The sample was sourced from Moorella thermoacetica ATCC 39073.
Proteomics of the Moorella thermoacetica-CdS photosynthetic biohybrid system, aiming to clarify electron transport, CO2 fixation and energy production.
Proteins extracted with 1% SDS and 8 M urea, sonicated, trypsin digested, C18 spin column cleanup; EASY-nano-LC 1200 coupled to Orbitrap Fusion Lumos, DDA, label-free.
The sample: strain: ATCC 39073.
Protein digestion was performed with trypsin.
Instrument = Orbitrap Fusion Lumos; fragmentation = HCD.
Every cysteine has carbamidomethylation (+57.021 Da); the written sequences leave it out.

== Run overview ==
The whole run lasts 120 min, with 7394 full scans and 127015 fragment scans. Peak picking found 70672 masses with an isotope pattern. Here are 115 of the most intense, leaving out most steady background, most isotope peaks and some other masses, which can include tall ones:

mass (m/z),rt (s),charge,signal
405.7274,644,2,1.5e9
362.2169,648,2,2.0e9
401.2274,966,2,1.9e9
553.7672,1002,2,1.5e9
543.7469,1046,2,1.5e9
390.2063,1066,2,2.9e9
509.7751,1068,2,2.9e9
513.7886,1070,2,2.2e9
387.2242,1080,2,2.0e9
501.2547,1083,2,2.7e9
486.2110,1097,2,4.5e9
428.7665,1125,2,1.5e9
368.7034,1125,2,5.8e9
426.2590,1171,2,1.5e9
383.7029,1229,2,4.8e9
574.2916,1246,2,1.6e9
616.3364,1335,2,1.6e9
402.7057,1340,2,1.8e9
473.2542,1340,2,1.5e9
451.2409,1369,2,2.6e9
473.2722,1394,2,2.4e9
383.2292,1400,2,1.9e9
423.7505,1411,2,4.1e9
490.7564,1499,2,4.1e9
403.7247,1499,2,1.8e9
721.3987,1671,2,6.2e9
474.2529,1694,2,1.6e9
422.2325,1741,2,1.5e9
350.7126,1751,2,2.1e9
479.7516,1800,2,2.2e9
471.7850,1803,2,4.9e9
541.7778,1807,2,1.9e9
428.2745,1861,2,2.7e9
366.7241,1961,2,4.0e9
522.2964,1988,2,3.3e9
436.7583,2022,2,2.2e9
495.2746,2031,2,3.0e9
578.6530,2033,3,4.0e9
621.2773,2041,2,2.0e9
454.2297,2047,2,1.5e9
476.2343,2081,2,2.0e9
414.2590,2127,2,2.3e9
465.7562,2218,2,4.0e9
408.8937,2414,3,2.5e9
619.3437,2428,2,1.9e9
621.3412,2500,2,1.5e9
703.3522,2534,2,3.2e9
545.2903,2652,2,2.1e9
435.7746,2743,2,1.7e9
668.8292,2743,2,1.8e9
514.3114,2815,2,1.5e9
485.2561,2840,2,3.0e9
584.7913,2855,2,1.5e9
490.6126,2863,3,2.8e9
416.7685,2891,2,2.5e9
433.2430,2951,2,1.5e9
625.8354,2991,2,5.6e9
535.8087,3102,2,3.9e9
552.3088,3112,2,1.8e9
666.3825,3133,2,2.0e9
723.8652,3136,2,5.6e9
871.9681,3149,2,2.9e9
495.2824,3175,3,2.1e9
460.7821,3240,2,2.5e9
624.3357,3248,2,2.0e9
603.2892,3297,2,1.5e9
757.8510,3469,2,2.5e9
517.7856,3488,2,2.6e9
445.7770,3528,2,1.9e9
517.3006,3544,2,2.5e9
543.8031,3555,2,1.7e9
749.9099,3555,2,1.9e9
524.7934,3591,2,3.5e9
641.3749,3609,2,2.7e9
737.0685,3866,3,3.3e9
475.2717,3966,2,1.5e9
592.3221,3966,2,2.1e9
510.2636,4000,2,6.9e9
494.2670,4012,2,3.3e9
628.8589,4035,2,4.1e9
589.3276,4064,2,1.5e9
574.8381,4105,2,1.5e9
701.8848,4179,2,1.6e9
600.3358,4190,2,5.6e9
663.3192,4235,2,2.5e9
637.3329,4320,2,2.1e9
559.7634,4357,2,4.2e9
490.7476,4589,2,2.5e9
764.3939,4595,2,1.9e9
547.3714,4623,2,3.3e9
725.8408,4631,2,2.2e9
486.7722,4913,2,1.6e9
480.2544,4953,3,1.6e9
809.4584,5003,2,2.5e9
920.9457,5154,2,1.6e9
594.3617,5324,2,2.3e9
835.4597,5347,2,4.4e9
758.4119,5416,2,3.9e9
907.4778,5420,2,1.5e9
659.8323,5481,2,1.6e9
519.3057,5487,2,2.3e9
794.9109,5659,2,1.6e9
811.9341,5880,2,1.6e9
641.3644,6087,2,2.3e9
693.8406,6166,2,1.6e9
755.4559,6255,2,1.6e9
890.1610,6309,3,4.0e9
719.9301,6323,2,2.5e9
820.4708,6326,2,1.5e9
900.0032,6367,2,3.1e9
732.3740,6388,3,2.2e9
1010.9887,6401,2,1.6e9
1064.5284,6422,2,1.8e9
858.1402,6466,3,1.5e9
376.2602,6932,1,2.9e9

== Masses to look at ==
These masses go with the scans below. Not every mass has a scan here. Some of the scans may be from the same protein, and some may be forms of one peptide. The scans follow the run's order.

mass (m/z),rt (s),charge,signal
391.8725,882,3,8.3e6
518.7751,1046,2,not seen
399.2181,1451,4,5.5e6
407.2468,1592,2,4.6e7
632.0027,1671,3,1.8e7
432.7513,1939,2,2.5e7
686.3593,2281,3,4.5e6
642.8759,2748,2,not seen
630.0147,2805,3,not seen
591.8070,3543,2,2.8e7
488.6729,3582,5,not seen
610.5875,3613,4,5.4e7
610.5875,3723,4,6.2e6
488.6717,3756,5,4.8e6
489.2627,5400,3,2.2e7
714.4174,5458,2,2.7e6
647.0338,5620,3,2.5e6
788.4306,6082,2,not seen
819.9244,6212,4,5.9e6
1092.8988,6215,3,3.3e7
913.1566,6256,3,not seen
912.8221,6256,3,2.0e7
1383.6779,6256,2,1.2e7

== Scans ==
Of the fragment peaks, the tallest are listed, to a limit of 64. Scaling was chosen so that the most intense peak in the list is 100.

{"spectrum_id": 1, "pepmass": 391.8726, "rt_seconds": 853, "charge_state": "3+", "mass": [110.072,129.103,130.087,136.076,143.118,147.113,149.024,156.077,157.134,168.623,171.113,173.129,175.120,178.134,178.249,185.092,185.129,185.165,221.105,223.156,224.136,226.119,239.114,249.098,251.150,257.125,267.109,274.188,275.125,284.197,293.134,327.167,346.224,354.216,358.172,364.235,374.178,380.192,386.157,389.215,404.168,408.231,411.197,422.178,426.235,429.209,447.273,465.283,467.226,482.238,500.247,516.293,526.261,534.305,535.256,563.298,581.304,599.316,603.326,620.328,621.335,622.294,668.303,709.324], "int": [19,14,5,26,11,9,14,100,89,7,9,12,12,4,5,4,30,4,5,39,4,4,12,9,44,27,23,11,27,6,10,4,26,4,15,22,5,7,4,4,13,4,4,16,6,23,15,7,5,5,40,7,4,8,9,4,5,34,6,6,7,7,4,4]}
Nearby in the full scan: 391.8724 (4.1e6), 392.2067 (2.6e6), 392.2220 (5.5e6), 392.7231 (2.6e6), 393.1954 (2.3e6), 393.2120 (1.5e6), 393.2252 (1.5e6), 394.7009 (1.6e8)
Rank 1: HIITSSIEHH
Est. probability: 99%
Source protein: Cysteine desulfurase IscS (iscS, Q2RHY5)
Labelled peaks: immonium H = 110.072; y1 = 156.077; a2 = 223.156; b4-H2O^2 = 224.136; b2 = 251.150; y2-H2O = 275.125; y2 = 293.134; b3-H2O = 346.224; b3 = 364.235; internal-IEH = 380.192; y3-H2O = 404.168; y3 = 422.178; b4-H2O = 447.273; b4 = 465.283; internal-SIEH = 467.226; b5-H2O = 534.305; y4 = 535.256; b6-H2O = 621.335; y5 = 622.294; y6 = 709.324

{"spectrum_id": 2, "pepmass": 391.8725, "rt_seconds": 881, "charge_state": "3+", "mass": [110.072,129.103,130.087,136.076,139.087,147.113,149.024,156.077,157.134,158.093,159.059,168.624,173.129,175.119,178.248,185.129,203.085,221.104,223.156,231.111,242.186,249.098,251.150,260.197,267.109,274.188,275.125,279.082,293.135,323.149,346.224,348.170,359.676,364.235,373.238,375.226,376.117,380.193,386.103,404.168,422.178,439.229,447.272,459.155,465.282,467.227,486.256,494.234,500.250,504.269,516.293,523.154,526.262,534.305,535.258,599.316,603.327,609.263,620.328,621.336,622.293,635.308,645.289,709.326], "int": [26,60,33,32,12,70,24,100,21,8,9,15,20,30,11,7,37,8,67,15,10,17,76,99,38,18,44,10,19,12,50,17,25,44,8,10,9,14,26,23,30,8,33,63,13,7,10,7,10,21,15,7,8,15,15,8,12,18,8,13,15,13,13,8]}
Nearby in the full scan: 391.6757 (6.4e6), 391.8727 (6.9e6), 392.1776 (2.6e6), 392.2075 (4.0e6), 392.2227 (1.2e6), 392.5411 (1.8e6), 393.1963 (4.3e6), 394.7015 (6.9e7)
The same precursor as scan 1 and at about the same time. The peaks in common include scan 1's b3, b4, y1, y2, y3, y4, y5 and y6.
Rank 1: HIITSSIEHH
Est. probability: 99%
Source protein: Cysteine desulfurase IscS (iscS, Q2RHY5)
Labelled peaks: immonium H = 110.072; y1 = 156.077; a2 = 223.156; b2 = 251.150; y2-H2O = 275.125; y2 = 293.135; b3-H2O = 346.224; b3 = 364.235; internal-IEH = 380.193; y3-H2O = 404.168; y3 = 422.178; b4-H2O = 447.272; b4 = 465.282; internal-SIEH = 467.227; b5-H2O = 534.305; y4 = 535.258; b6-H2O = 621.336; y5 = 622.293; y6 = 709.326

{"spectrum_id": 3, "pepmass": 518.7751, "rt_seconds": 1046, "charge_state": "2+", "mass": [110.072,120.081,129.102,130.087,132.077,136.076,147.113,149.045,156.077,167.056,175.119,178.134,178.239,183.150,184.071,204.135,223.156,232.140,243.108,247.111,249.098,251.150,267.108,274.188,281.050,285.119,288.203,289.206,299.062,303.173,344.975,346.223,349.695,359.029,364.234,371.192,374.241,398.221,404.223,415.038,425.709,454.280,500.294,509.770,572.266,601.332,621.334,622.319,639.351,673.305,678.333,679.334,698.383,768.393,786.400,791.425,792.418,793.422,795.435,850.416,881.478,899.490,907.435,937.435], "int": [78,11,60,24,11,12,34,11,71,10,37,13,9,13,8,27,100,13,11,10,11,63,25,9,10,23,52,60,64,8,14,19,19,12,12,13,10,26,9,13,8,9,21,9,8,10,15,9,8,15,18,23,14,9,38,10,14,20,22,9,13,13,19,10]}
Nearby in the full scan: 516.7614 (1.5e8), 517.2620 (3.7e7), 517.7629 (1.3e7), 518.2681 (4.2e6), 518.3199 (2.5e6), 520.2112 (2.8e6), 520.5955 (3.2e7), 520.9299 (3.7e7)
Relative to scan 2, this peptide measures about 137.06 Da lighter. The peaks in common include scan 2's b2, b3 and y1. Shifted by that mass: that scan's y3 to 285.119 (y2 here), y6 to 572.266 (y5 here).
Rank 1: HIITSSIEH
Est. probability: 99%
Source protein: Cysteine desulfurase IscS (iscS, Q2RHY5)
Labelled peaks: immonium H = 110.072; y1 = 156.077; a2 = 223.156; b2 = 251.150; y2-H2O = 267.108; y2 = 285.119; b3-H2O = 346.223; b3 = 364.234; parent-H2O^2 = 509.770; y5 = 572.266; b6-H2O = 621.334; b6 = 639.351; y6 = 673.305; y7-H2O = 768.393; y7 = 786.400; b8 = 881.478; y8 = 899.490

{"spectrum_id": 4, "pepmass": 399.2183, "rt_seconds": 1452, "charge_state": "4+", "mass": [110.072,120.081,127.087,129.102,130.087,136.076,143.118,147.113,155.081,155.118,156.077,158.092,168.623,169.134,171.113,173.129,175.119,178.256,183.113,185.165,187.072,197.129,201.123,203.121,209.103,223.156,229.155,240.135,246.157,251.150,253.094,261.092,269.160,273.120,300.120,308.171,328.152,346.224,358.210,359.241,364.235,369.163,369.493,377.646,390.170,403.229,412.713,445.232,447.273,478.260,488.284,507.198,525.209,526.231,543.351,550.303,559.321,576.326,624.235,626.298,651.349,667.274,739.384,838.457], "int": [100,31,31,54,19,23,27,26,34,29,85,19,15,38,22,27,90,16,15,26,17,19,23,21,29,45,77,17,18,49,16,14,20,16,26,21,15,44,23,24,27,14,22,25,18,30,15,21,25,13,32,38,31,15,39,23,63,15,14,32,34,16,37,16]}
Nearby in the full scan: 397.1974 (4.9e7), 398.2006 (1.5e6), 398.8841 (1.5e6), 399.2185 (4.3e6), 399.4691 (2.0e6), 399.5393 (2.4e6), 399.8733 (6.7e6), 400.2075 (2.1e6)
Relative to scan 1, this peptide measures about 420.25 Da heavier. Shared peaks include scan 1's b2, b3 and y1.
Rank 1: HIITSSIEHHAVLH
Est. probability: 85%
Lower-ranked matches: another sequence or form (15%)
Source protein: Cysteine desulfurase IscS (iscS, Q2RHY5)
Labelled peaks: immonium H = 110.072; y1 = 156.077; a2 = 223.156; b2 = 251.150; y2 = 269.160; internal-HAV = 308.171; b3-H2O = 346.224; b3 = 364.235; y7-H2O^2 = 412.713; internal-HHAV = 445.232; b4-H2O = 447.273; y8^2 = 478.260; y5 = 576.326

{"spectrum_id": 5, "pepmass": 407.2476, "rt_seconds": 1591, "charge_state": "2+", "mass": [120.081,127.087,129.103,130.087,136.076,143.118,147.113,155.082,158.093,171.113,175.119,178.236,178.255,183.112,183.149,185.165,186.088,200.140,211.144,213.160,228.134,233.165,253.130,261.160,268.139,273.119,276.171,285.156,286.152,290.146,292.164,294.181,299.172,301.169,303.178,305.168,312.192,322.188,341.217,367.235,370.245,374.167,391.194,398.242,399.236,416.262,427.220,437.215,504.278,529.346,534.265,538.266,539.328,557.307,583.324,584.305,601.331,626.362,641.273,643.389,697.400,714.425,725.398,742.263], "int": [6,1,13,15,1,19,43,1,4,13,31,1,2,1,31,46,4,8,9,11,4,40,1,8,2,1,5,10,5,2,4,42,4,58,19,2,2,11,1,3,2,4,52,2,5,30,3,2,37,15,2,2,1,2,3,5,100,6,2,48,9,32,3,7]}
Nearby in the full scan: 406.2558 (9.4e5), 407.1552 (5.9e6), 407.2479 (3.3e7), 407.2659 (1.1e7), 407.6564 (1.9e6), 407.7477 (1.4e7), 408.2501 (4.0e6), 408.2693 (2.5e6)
Rank 1: VANLIGAR
Est. probability: 90%
Lower-ranked matches: VLPITDR (5%)
Source protein: Cysteine desulfurase IscS (iscS, Q2RHY5)
Labelled peaks for the leading candidate: a2 = 143.118; y1-NH3 = 158.093; b2 = 171.113; y1 = 175.119; b3 = 285.156; y3-NH3 = 286.152; internal-ANL = 299.172; y3 = 303.178; internal-NLI = 341.217; a4 = 370.245; b4 = 398.242; y4-NH3 = 399.236; y4 = 416.262; y5 = 529.346; y6-NH3 = 626.362; y6 = 643.389; y7-NH3 = 697.400; y7 = 714.425

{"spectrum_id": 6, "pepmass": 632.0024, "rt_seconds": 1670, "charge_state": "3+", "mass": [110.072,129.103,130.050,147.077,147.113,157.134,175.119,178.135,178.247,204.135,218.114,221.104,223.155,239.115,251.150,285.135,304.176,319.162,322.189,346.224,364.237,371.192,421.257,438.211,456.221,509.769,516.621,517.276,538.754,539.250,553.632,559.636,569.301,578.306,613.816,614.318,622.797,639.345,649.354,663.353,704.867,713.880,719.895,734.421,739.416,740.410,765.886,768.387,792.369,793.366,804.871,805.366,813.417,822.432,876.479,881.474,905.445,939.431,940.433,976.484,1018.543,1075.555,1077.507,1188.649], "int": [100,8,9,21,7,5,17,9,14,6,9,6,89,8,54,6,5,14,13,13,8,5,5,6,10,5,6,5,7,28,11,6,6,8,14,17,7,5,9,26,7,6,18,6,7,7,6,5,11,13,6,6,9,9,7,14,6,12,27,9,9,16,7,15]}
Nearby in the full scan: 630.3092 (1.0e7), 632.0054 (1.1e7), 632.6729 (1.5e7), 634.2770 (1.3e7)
Relative to scan 4, the neutral mass is about 300.14 Da heavier. Shared peaks include scan 4's b2 and b3. Shifted by that mass: scan 4's y1 to 456.221 (y4 here), y2 to 569.301 (y5 here), y5 to 876.479 (y8 here).
Rank 1: HIITSSIEHHAVLHTAQ
Est. probability: 99%
Source protein: Cysteine desulfurase IscS (iscS, Q2RHY5)
Labelled peaks: immonium H = 110.072; y1-NH3 = 130.050; y1 = 147.077; y2 = 218.114; internal-HT-H2O = 221.104; a2 = 223.155; internal-HT = 239.115; b2 = 251.150; y3 = 319.162; b3-H2O = 346.224; b3 = 364.237; internal-HAVL = 421.257; y4-H2O = 438.211; y4 = 456.221; b9^2 = 509.769; y5 = 569.301; b10^2 = 578.306; b11^2 = 613.816; b11^2 13C = 614.318; b6 = 639.345; b12^2 = 663.353; b13^2 = 719.895; b7-H2O = 734.421; y7 = 739.416; y14^2 = 765.886; y15-H2O^2 = 813.417; y15^2 = 822.432; y8 = 876.479; b8 = 881.474; b9 = 1018.543

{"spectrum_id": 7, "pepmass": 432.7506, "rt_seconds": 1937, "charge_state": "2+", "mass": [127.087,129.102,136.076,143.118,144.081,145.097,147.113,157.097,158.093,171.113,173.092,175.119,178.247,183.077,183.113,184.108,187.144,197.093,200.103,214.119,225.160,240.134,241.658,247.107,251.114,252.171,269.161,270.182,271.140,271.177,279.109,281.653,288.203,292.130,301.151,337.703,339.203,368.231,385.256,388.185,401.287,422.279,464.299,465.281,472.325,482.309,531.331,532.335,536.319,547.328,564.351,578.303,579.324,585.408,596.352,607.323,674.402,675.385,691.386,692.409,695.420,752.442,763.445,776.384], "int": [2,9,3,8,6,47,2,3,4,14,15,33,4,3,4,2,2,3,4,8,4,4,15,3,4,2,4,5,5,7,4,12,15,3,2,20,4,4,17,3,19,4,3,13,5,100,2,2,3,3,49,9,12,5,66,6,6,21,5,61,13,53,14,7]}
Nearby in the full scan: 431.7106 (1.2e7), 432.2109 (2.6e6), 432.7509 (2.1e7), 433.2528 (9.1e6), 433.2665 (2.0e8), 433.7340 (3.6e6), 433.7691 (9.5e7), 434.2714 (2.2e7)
Rank 1: TAQYLLR
Est. probability: 99%
Source protein: Cysteine desulfurase IscS (iscS, Q2RHY5)
Labelled peaks: immonium Y = 136.076; a2 = 145.097; y1-NH3 = 158.093; b2 = 173.092; y1 = 175.119; y2-NH3 = 271.177; y2 = 288.203; b3 = 301.151; y3 = 401.287; y4-NH3 = 547.328; y4 = 564.351; y5-NH3 = 675.385; y5 = 692.409; y6 = 763.445

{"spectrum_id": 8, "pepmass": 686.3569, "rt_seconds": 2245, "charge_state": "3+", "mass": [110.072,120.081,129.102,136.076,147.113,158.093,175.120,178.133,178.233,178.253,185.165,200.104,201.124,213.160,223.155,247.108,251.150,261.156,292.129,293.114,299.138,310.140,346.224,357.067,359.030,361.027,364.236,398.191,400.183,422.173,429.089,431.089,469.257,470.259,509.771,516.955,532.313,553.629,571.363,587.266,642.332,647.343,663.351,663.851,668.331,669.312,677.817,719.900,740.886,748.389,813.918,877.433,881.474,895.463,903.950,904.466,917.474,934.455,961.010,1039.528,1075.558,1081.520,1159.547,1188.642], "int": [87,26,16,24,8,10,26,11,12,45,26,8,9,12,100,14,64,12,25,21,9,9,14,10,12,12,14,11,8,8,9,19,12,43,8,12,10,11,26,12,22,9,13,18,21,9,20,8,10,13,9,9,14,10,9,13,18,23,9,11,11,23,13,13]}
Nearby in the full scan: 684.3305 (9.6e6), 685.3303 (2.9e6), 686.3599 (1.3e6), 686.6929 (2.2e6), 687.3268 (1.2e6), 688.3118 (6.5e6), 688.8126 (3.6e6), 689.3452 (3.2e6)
Against scan 6, the neutral mass is about 163.06 Da heavier. The peaks in common include that scan's b2, b3, b8, b9^2, b12^2 and b13^2. Shifted by that mass, divided by the ion's charge: scan 6's y1 to 310.140 (y2 here), y8 to 1039.528 (y9 here), y15^2 to 903.950 (y16^2 here).
Rank 1: HIITSSIEHHAVLHTAQY
Est. probability: 85%
Lower-ranked matches: another sequence or form (15%)
Source protein: Cysteine desulfurase IscS (iscS, Q2RHY5)
Labelled peaks: immonium H = 110.072; immonium Y = 136.076; a2 = 223.155; b2 = 251.150; y2-H2O = 292.129; y2-NH3 = 293.114; y2 = 310.140; b3-H2O = 346.224; b3 = 364.236; b9^2 = 509.771; b12^2 = 663.351; b12^2 13C = 663.851; b13^2 = 719.900; b8 = 881.474; y16-NH3^2 = 895.463; y16^2 = 903.950; y9 = 1039.528; y10-NH3 = 1159.547

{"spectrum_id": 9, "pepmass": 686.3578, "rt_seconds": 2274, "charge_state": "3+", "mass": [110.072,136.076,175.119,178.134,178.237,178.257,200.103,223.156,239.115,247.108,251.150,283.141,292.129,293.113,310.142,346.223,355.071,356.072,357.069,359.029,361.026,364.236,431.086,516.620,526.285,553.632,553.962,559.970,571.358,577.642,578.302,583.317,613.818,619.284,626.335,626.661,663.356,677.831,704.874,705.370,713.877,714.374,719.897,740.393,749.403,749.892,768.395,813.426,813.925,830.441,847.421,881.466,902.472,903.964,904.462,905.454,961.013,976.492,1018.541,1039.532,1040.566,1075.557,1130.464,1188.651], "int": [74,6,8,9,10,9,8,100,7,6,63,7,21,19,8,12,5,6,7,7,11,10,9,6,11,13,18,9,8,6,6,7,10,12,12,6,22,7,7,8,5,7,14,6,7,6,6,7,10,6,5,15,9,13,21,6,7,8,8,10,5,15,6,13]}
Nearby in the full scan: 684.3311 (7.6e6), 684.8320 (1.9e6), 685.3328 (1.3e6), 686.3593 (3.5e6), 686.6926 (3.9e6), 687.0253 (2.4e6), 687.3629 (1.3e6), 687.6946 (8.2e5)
Same precursor as scan 8 and at about the same time. The peaks in common include that scan's b2, b3, b8, b12^2, b13^2, y2, y9 and y16^2.
Rank 1: HIITSSIEHHAVLHTAQY
Est. probability: 99%
Source protein: Cysteine desulfurase IscS (iscS, Q2RHY5)
Labelled peaks: immonium H = 110.072; immonium Y = 136.076; internal-AQ = 200.103; a2 = 223.156; internal-HT = 239.115; b2 = 251.150; y2-H2O = 292.129; y2-NH3 = 293.113; y2 = 310.142; b3-H2O = 346.223; b3 = 364.236; b10^2 = 578.302; b11^2 = 613.818; y5 = 619.284; b12^2 = 663.356; b13^2 = 719.897; y7-H2O = 813.426; y15^2 = 847.421; b8 = 881.466; y8 = 902.472; y16^2 = 903.964; y16^2 13C = 904.462; b9 = 1018.541; y9 = 1039.532

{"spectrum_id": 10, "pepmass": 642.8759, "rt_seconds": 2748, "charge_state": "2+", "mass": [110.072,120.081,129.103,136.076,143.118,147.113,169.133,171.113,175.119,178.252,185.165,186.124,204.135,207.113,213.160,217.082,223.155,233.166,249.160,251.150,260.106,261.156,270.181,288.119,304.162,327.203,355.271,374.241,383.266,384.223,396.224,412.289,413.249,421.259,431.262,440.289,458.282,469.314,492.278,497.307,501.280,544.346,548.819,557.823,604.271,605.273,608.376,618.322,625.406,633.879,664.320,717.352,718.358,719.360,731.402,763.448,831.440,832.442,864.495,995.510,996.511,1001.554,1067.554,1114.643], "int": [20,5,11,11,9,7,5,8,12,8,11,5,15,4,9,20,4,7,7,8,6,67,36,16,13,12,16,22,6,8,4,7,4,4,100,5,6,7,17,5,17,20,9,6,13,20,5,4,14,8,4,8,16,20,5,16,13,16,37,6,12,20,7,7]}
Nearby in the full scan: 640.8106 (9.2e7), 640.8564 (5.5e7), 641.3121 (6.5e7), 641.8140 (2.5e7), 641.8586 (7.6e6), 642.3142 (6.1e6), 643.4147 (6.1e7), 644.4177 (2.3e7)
Rank 1: AVLHTAQYLLR
Est. probability: 99%
Source protein: Cysteine desulfurase IscS (iscS, Q2RHY5)
Labelled peaks: immonium H = 110.072; immonium Y = 136.076; a2 = 143.118; b2 = 171.113; y1 = 175.119; b4 = 421.259; y8-H2O^2 = 492.278; y8^2 = 501.280; y9-H2O^2 = 548.819; y9^2 = 557.823; y6 = 763.448; y7 = 864.495; y8 = 1001.554; y9 = 1114.643

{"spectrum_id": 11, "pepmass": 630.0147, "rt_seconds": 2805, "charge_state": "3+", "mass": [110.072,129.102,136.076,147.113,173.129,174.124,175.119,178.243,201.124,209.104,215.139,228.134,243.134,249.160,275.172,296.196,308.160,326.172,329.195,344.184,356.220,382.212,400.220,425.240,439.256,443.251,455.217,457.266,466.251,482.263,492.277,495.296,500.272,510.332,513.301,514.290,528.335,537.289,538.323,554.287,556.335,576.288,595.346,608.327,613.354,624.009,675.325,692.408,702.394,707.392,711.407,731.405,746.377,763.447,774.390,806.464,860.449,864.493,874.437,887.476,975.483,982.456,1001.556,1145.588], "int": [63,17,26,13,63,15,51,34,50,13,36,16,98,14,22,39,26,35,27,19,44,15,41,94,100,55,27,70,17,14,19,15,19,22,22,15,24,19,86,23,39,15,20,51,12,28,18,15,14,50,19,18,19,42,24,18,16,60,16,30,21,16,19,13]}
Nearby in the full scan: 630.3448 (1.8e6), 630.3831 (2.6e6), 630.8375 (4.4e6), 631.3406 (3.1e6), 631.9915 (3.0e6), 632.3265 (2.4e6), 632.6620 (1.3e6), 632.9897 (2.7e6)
Against scan 10, the neutral mass is about 603.29 Da heavier. Shared peaks include scan 10's y1, y6, y7 and y8. Shifted by that mass: that scan's b2 to 774.390 (b7 here).
Rank 1: SIEHHAVLHTAQYLLR
Est. probability: 99%
Source protein: Cysteine desulfurase IscS (iscS, Q2RHY5)
Labelled peaks: immonium H = 110.072; immonium Y = 136.076; a2 = 173.129; y1 = 175.119; b2 = 201.124; y8-H2O^2 = 492.277; b10-H2O^2 = 554.287; parent-H2O^3 = 624.009; b6 = 675.325; y5 = 692.408; y12-H2O^2 = 702.394; y12^2 = 711.407; y6 = 763.447; b7 = 774.390; y7 = 864.493; b8 = 887.476; y8 = 1001.556

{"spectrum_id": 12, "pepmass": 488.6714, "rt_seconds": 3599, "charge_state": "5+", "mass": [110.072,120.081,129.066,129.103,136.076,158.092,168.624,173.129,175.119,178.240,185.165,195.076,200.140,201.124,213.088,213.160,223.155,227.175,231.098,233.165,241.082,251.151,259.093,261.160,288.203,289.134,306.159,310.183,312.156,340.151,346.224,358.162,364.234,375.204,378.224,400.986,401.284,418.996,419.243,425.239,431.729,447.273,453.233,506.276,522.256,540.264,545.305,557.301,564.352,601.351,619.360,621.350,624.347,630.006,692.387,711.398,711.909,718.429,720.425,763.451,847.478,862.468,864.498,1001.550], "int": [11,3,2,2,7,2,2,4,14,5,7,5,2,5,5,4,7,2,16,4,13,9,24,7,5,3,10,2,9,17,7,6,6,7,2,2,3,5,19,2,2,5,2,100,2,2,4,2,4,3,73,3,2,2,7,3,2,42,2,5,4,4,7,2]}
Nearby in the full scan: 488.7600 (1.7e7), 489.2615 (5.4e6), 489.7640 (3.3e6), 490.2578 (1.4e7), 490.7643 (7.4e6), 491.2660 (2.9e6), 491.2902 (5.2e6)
Compared with scan 9, this peptide measures about 382.27 Da heavier. The peaks in common include scan 9's b2 and b3. Shifted by that mass: that scan's y5 to 1001.550 (y8 here).
Rank 1: HIITSSIEHHAVLHTAQYLLR
Est. probability: 99%
Source protein: Cysteine desulfurase IscS (iscS, Q2RHY5)
Labelled peaks: immonium H = 110.072; immonium Y = 136.076; y1-NH3 = 158.092; y1 = 175.119; a2 = 223.155; b2 = 251.151; y2 = 288.203; b3-H2O = 346.224; b3 = 364.234; y3 = 401.284; b4-H2O = 447.273; y4 = 564.352; y16^3 = 630.006; y12^2 = 711.398; y6 = 763.451; y7-NH3 = 847.478; y7 = 864.498; y8 = 1001.550
Another precursor seems to contribute: EEVLSLMR, charge 2, m/z 488.76; its peaks: b2 = 259.093; y2 = 306.159; b3 = 358.162; y3 = 419.243; y4 = 506.276; y5 = 619.360; y6 = 718.429

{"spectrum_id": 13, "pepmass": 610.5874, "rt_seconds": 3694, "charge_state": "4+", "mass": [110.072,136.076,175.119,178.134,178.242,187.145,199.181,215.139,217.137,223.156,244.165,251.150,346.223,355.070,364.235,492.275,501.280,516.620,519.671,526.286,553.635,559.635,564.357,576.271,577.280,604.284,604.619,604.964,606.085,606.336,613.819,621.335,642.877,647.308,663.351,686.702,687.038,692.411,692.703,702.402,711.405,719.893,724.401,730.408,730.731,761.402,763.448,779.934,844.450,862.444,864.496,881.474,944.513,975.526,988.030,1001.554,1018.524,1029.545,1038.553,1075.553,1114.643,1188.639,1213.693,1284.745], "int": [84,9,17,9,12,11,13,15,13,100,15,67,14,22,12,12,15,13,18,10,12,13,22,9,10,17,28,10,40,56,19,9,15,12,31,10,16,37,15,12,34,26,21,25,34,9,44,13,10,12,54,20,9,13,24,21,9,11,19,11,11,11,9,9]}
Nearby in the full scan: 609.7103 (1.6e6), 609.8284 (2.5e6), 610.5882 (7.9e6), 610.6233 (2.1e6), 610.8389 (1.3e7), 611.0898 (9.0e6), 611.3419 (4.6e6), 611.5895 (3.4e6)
Same neutral mass as scan 12, at another charge, but 2 min later. Shared peaks include that scan's b2, b3, y1, y4, y6, y7, y8 and y12^2.
Rank 1: HIITSSIEHHAVLHTAQYLLR
Est. probability: 99%
Source protein: Cysteine desulfurase IscS (iscS, Q2RHY5)
Labelled peaks: immonium H = 110.072; immonium Y = 136.076; y1 = 175.119; internal-IT-CO = 187.145; internal-IT = 215.139; a2 = 223.156; b2 = 251.150; b3-H2O = 346.223; b3 = 364.235; y8-H2O^2 = 492.275; y8^2 = 501.280; b15^3 = 559.635; y4 = 564.357; parent-H2O^4 = 606.085; parent-NH3^4 = 606.336; b11^2 = 613.819; b6-H2O = 621.335; y11^2 = 642.877; b12^2 = 663.351; y5 = 692.411; y18^3 = 692.703; y12-H2O^2 = 702.402; y12^2 = 711.405; b13^2 = 719.893; y6 = 763.448; y13^2 = 779.934; y14^2 = 844.450; y7 = 864.496; b8 = 881.474; y16^2 = 944.513; y17^2 = 988.030; y8 = 1001.554; b9 = 1018.524; y18-H2O^2 = 1029.545; y18^2 = 1038.553; y9 = 1114.643; y11 = 1284.745

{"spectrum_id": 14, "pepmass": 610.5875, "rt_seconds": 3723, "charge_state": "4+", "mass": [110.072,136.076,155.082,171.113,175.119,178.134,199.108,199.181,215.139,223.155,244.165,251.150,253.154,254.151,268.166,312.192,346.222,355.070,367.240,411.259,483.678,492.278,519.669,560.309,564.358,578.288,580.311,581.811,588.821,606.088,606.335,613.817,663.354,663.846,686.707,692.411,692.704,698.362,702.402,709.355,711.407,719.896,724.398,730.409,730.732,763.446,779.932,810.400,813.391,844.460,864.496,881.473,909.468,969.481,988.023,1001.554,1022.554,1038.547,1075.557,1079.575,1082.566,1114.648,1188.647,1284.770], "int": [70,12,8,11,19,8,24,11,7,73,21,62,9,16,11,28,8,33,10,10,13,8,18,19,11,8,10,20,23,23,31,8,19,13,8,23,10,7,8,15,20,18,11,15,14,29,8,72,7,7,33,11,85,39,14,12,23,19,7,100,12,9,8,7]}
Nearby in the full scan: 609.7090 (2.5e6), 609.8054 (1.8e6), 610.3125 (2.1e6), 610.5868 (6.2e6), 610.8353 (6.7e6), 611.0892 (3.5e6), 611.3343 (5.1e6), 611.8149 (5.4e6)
The same neutral mass as scan 12, in a different charge state, but 2 min later. Recurring here: that scan's b2, y1, y4, y6, y7, y8 and y12^2.
Rank 1: HIITSSIEHHAVLHTAQYLLR
Est. probability: 99%
Source protein: Cysteine desulfurase IscS (iscS, Q2RHY5)
Labelled peaks: immonium H = 110.072; immonium Y = 136.076; internal-AV = 171.113; y1 = 175.119; internal-IT = 215.139; a2 = 223.155; b2 = 251.150; b3-H2O = 346.222; y8-H2O^2 = 492.278; y4 = 564.358; parent-H2O^4 = 606.088; parent-NH3^4 = 606.335; b11^2 = 613.817; b12^2 = 663.354; y5 = 692.411; y18^3 = 692.704; y12-H2O^2 = 702.402; y12^2 = 711.407; b13^2 = 719.896; y19^3 = 730.409; y6 = 763.446; y13^2 = 779.932; y14^2 = 844.460; y7 = 864.496; b8 = 881.473; y17^2 = 988.023; y8 = 1001.554; y18^2 = 1038.547; y9 = 1114.648

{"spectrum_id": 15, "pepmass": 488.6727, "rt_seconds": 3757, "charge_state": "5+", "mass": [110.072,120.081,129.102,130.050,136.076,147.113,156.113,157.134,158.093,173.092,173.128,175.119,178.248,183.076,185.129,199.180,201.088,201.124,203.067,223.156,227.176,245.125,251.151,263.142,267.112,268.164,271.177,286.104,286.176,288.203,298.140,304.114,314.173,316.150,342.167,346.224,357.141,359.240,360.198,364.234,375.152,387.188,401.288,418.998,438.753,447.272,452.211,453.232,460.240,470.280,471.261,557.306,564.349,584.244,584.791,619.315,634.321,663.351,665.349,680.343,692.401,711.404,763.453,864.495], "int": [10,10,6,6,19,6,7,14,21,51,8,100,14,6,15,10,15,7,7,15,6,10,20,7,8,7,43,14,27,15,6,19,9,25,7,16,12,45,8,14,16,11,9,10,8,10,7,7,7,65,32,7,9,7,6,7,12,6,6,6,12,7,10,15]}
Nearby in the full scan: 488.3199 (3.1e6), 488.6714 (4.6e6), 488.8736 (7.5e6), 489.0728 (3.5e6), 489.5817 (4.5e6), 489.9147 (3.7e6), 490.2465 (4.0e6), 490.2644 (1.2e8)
Same neutral mass as scan 14, in a different charge state. The peaks in common include that scan's b2, b12^2, y1, y4, y6, y7 and y12^2.
Rank 1: HIITSSIEHHAVLHTAQYLLR
Est. probability: 99%
Source protein: Cysteine desulfurase IscS (iscS, Q2RHY5)
Labelled peaks: immonium H = 110.072; immonium Y = 136.076; y1-NH3 = 158.093; y1 = 175.119; a2 = 223.156; b2 = 251.151; y2-NH3 = 271.177; y2 = 288.203; b3-H2O = 346.224; b3 = 364.234; y3 = 401.288; b4-H2O = 447.272; y4 = 564.349; b12^2 = 663.351; y12^2 = 711.404; y6 = 763.453; y7 = 864.495

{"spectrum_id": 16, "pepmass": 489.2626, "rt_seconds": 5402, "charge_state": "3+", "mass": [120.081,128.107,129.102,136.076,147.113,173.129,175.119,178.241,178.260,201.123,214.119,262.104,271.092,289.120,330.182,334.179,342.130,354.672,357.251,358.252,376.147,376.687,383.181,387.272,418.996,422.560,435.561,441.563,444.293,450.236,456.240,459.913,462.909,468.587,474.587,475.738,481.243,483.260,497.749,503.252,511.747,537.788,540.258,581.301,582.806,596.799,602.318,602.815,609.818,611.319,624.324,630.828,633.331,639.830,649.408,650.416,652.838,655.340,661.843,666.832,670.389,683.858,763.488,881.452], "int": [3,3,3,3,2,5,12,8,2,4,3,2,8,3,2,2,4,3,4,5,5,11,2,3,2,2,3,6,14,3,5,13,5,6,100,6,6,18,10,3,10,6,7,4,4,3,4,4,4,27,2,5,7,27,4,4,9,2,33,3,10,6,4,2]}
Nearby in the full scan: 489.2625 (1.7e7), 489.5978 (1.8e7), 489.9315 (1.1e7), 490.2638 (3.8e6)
Rank 1: VTFLPVTPEGLVR plus a calcium ion in place of two protons (+37.947 Da), site not determined
Est. probability: 75%
Lower-ranked matches: another sequence or form (25%)
Source protein: Cysteine desulfurase IscS (iscS, Q2RHY5), if the peptide is right
Labelled peaks: immonium F = 120.081; a2 = 173.129; y1 = 175.119; b2 = 201.123; b3-H2O = 330.182; y6^2 = 354.672; y3 = 387.272; y11^3 = 422.560; y4 = 444.293; y12^3 = 456.240; parent-H2O^3 = 483.260; y9^2 = 503.252; y11-H2O^2 = 624.324; y11^2 = 633.331; y12^2 = 683.858

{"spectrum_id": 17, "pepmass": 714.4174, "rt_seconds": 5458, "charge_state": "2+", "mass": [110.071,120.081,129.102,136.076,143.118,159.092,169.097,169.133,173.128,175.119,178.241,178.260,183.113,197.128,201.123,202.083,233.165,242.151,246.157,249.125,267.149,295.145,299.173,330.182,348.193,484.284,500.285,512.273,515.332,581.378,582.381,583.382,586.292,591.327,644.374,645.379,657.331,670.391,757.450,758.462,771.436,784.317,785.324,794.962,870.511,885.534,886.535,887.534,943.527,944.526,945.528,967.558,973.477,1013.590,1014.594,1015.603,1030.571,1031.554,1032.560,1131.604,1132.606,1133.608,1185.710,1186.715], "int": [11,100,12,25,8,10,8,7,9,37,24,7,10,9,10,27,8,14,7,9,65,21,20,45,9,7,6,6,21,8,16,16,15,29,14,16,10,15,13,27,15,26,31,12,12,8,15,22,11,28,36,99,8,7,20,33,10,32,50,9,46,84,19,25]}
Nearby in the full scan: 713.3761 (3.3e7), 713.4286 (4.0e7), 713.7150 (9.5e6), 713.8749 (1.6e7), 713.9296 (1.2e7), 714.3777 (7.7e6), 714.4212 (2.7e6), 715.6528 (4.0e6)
Rank 1: VTFLPVTPEGLVR
Est. probability: 99%
Source protein: Cysteine desulfurase IscS (iscS, Q2RHY5)
Labelled peaks: immonium F = 120.081; a2 = 173.128; y1 = 175.119; b2-H2O = 183.113; b2 = 201.123; b3-H2O = 330.182; b3 = 348.193; y9^2 = 484.284; y6 = 670.391; y7 = 771.436; y8 = 870.511; y9 = 967.558

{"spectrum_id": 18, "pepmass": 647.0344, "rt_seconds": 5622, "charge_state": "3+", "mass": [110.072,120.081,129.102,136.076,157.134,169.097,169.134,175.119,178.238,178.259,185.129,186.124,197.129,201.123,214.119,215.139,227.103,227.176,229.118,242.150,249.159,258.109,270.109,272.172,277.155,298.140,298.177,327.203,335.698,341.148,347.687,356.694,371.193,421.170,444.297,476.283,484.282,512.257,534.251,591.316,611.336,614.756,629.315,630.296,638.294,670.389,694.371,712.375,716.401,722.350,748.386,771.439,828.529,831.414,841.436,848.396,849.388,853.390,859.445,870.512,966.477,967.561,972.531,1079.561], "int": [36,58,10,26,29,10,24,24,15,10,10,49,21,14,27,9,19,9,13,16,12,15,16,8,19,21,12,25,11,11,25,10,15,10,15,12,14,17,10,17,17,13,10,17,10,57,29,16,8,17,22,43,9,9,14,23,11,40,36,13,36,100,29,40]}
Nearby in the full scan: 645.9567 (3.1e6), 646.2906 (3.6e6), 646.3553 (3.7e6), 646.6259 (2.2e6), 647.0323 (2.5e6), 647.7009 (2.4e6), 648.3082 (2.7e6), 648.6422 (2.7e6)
Relative to scan 17, this peptide measures about 511.26 Da heavier. Recurring here: that scan's y1, y6, y7, y8, y9 and y9^2. Shifted by that mass: that scan's b2 to 712.375 (b6 here), b3 to 859.445 (b7 here).
Rank 1: HGFK[Acetyl]VTFLPVTPEGLVR
Est. probability: 90%
Source protein: Cysteine desulfurase IscS (iscS, Q2RHY5)
Labelled peaks: immonium H = 110.072; immonium F = 120.081; internal-PV-CO = 169.134; y1 = 175.119; internal-PV = 197.129; internal-VT = 201.123; internal-PE = 227.103; internal-PVT = 298.177; y6^2 = 335.698; b6-H2O^2 = 347.687; b6^2 = 356.694; y4 = 444.297; y9^2 = 484.282; b4 = 512.257; b5 = 611.336; y6 = 670.389; b6-H2O = 694.371; b6 = 712.375; y7 = 771.439; b7-H2O = 841.436; b7 = 859.445; y8 = 870.512; y9 = 967.561; b8 = 972.531

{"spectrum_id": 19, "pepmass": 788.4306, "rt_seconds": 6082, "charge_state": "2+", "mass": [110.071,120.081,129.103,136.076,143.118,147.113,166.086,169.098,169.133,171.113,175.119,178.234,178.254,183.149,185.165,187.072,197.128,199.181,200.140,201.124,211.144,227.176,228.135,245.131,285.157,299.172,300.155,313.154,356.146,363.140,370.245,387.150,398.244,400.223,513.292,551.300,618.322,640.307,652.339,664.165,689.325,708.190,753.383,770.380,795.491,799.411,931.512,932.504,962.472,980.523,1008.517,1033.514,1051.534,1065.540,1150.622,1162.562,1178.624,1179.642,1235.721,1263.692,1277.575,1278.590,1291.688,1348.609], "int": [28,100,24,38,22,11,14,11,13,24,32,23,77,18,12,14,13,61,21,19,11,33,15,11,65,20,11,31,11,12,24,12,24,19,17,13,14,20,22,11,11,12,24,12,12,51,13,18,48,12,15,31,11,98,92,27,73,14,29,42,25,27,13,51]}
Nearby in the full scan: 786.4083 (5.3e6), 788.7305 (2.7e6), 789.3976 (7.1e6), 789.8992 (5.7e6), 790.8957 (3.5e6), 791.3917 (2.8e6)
Relative to scan 5, the neutral mass is about 762.37 Da heavier. Shared peaks include that scan's b2, b3 and b4. Shifted by that mass: scan 5's y3 to 1065.540 (y9 here), y4 to 1178.624 (y10 here).
Rank 1: VANLIGARPEEIFF
Est. probability: 99%
Source protein: Cysteine desulfurase IscS (iscS, Q2RHY5)
Labelled peaks: immonium F = 120.081; a2 = 143.118; y1 = 166.086; b2 = 171.113; b3 = 285.157; internal-ANL = 299.172; y2 = 313.154; internal-PEE = 356.146; a4 = 370.245; b4 = 398.244; b8 = 795.491; y8 = 1008.517; y9 = 1065.540; b11 = 1150.622; y10 = 1178.624; b12 = 1263.692

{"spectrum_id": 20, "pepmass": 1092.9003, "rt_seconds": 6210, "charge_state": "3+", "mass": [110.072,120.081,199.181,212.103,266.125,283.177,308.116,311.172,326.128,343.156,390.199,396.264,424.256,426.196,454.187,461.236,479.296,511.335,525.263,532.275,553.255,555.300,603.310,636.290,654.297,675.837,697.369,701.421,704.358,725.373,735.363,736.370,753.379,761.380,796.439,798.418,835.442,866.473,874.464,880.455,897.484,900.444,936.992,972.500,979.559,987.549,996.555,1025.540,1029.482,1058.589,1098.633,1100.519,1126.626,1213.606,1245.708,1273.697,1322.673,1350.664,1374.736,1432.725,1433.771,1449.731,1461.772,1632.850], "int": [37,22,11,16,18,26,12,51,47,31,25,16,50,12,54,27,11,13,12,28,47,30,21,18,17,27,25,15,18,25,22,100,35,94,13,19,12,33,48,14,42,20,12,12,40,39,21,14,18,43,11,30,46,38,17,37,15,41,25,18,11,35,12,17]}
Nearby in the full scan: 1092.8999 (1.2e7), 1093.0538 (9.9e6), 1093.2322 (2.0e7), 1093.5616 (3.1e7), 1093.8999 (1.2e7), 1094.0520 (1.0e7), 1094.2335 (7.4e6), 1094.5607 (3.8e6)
Rank 1: LIGARPEEIFFTSGGTEADNLALIGTAAANEK
Est. probability: 99%
Source protein: Cysteine desulfurase IscS (iscS, Q2RHY5)
Labelled peaks: immonium F = 120.081; a2 = 199.181; y3 = 390.199; y4 = 461.236; b5 = 511.335; y5 = 532.275; b10-NH3^2 = 555.300; y6 = 603.310; y7 = 704.358; y8 = 761.380; b8 = 866.473; y9 = 874.464; b9 = 979.559; y10 = 987.549; y11 = 1058.589; a10 = 1098.633; b10 = 1126.626; a11 = 1245.708; b11 = 1273.697; b12 = 1374.736; a13 = 1433.771; b13 = 1461.772

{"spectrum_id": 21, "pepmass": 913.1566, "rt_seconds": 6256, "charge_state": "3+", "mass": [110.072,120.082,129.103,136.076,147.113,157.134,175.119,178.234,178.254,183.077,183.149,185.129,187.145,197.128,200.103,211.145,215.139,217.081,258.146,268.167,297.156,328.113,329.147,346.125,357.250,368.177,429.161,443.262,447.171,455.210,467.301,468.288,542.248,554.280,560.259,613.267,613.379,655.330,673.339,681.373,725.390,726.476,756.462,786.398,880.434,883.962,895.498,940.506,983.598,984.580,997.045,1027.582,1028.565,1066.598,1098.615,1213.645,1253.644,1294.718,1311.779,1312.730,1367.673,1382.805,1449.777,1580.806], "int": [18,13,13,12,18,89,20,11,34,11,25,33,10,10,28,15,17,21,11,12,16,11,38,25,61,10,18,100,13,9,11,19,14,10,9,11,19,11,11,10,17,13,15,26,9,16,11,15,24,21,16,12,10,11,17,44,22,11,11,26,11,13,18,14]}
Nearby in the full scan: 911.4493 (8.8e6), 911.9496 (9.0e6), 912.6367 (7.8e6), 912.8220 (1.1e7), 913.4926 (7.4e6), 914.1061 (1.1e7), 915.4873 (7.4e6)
Rank 1: AITDETILISVMHVN[Deamidated]NEVGTIQPIK as its M+1 isotope
Est. probability: 85%
Lower-ranked matches: another sequence or form (15%)
Source protein: Cysteine desulfurase IscS (iscS, Q2RHY5)
Labelled peaks: immonium H = 110.072; y1-H2O = 129.103; y1 = 147.113; a2 = 157.134; b2 = 185.129; internal-VGT = 258.146; b3-H2O = 268.167; internal-TDE-H2O = 328.113; internal-VN[Deamidated]N = 329.147; internal-TDE = 346.125; y3 = 357.250; internal-VMH = 368.177; internal-TDET = 447.171; internal-SVMH = 455.210; y4-H2O = 467.301; y4-NH3 = 468.288; y13^2 = 725.390; y7 = 756.462; y16^2 = 883.962; y17^2 = 940.506; y9 = 984.580; y18^2 = 997.045; y10 = 1098.615; y11 = 1213.645; y13 = 1449.777; y14 = 1580.806

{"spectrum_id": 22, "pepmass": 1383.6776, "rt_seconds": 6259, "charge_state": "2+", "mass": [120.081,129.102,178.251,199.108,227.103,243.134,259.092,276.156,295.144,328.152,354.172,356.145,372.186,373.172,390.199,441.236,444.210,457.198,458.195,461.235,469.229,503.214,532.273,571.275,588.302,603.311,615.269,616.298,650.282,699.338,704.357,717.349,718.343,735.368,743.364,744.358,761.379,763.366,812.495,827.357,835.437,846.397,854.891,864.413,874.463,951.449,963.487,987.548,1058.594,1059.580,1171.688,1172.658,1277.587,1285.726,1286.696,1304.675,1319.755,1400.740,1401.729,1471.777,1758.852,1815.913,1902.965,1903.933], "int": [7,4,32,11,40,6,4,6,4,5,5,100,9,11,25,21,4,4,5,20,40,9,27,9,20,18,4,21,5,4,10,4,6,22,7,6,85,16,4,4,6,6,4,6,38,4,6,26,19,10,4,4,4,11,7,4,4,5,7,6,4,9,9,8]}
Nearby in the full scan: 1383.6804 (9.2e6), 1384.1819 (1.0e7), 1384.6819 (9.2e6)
Compared with scan 20, this peptide measures about 510.34 Da lighter. The peaks in common include scan 20's y4, y5, y6, y7, y8, y9, y10 and y11. Moved by the same mass: scan 20's b9 to 469.229 (b4 here), b10 to 616.298 (b5 here), b11 to 763.366 (b6 here), b12 to 864.413 (b7 here), b13 to 951.449 (b8 here).
Rank 1: PEEIFFTSGGTEADNLALIGTAAANEK
Est. probability: 99%
Source protein: Cysteine desulfurase IscS (iscS, Q2RHY5)
Labelled peaks: immonium F = 120.081; y1-H2O = 129.102; a2 = 199.108; b2 = 227.103; internal-EI = 243.134; internal-EE = 259.092; y2 = 276.156; internal-FF = 295.144; a3 = 328.152; b3 = 356.145; y3-H2O = 372.186; y3-NH3 = 373.172; y3 = 390.199; a4 = 441.236; y4-NH3 = 444.210; y4 = 461.235; b4 = 469.229; y5 = 532.273; a5 = 588.302; y6 = 603.311; b5 = 616.298; y7 = 704.357; a6 = 735.368; y8-H2O = 743.364; y8-NH3 = 744.358; y8 = 761.379; b6 = 763.366; b7-H2O = 846.397; b7 = 864.413; y9 = 874.463; b8 = 951.449; y10 = 987.548; y11 = 1058.594; y14 = 1400.740; y15 = 1471.777; y19 = 1815.913

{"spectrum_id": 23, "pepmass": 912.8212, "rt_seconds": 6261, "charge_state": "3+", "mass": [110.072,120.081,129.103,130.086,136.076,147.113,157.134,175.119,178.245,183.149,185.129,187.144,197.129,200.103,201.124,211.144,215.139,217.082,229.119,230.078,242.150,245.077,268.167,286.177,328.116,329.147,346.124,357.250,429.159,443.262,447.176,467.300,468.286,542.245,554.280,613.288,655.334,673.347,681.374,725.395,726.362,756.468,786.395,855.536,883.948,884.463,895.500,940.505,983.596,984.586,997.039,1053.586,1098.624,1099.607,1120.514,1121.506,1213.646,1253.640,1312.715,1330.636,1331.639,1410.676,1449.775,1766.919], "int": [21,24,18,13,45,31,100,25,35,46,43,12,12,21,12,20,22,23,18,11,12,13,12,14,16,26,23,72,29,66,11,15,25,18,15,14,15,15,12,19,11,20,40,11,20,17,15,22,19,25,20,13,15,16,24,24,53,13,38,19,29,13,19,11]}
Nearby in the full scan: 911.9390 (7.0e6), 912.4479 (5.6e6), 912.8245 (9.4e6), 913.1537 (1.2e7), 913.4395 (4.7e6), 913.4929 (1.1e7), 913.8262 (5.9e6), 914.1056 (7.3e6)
Rank 1: AITDETILISVMHVNN[Deamidated]EVGTIQPIK
Est. probability: 60%
Lower-ranked matches: AITDETILISVMHVN[Deamidated]NEVGTIQPIK (40%)
Source protein: Cysteine desulfurase IscS (iscS, Q2RHY5)
Labelled peaks for the leading candidate: immonium H = 110.072; y1-H2O = 129.103; y1-NH3 = 130.086; y1 = 147.113; a2 = 157.134; internal-PI-CO = 183.149; b2 = 185.129; internal-IT-CO = 187.144; internal-IT-H2O = 197.129; internal-IS = 201.124; internal-PI = 211.144; internal-IT = 215.139; internal-TD = 217.082; internal-EV = 229.119; internal-NN[Deamidated] = 230.078; internal-IQ = 242.150; internal-DE = 245.077; b3-H2O = 268.167; b3 = 286.177; internal-TDE-H2O = 328.116; internal-VNN[Deamidated] = 329.147; internal-TDE = 346.124; y3 = 357.250; internal-TDET = 447.176; y4-H2O = 467.300; y4-NH3 = 468.286; b6-H2O = 613.288; y13^2 = 725.395; b7-H2O = 726.362; y7 = 756.468; y8 = 855.536; y17^2 = 940.505; y9 = 984.586; y18^2 = 997.039; y19^2 = 1053.586; y10 = 1099.607; y11 = 1213.646; y12 = 1312.715; y13 = 1449.775; y16 = 1766.919

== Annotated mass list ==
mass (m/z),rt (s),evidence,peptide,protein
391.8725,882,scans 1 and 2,HIITSSIEHH,iscS
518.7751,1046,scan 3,HIITSSIEH,iscS
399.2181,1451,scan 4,HIITSSIEHHAVLH,iscS
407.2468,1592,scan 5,VANLIGAR,iscS
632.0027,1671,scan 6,HIITSSIEHHAVLHTAQ,iscS
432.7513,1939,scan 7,TAQYLLR,iscS
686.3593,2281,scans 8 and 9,HIITSSIEHHAVLHTAQY,iscS
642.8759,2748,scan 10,AVLHTAQYLLR,iscS
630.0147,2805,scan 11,SIEHHAVLHTAQYLLR,iscS
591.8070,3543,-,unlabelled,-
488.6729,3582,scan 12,HIITSSIEHHAVLHTAQYLLR,iscS
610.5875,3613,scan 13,HIITSSIEHHAVLHTAQYLLR,iscS
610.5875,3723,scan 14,HIITSSIEHHAVLHTAQYLLR,iscS
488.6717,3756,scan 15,HIITSSIEHHAVLHTAQYLLR,iscS
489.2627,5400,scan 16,"VTFLPVTPEGLVR, carrying a calcium ion in place of two protons (+37.947 Da) at an undetermined site (uncertain)","iscS, if the peptide is right"
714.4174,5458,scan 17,VTFLPVTPEGLVR,iscS
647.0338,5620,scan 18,HGFK[Acetyl]VTFLPVTPEGLVR,iscS
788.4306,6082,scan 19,VANLIGARPEEIFF,iscS
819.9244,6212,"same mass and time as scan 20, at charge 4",LIGARPEEIFFTSGGTEADNLALIGTAAANEK,iscS
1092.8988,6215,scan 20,LIGARPEEIFFTSGGTEADNLALIGTAAANEK,iscS
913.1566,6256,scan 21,AITDETILISVMHVN[Deamidated]NEVGTIQPIK as its M+1 isotope,iscS
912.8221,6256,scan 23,AITDETILISVMHVNN[Deamidated]EVGTIQPIK (site uncertain),iscS
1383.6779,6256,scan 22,PEEIFFTSGGTEADNLALIGTAAANEK,iscS

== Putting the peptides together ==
- Scans 1, 2, 3, 4, 5, 6, 7, 8, 9, 10, 11, 12, 13, 14, 15, 17, 18, 19, 20, 21, 22 and 23: 16 peptides of Cysteine desulfurase IscS (iscS, Q2RHY5). These scans cover residues 55-89, 93-130 and 137-161 of its 392 residues. Scan 16 may belong here too.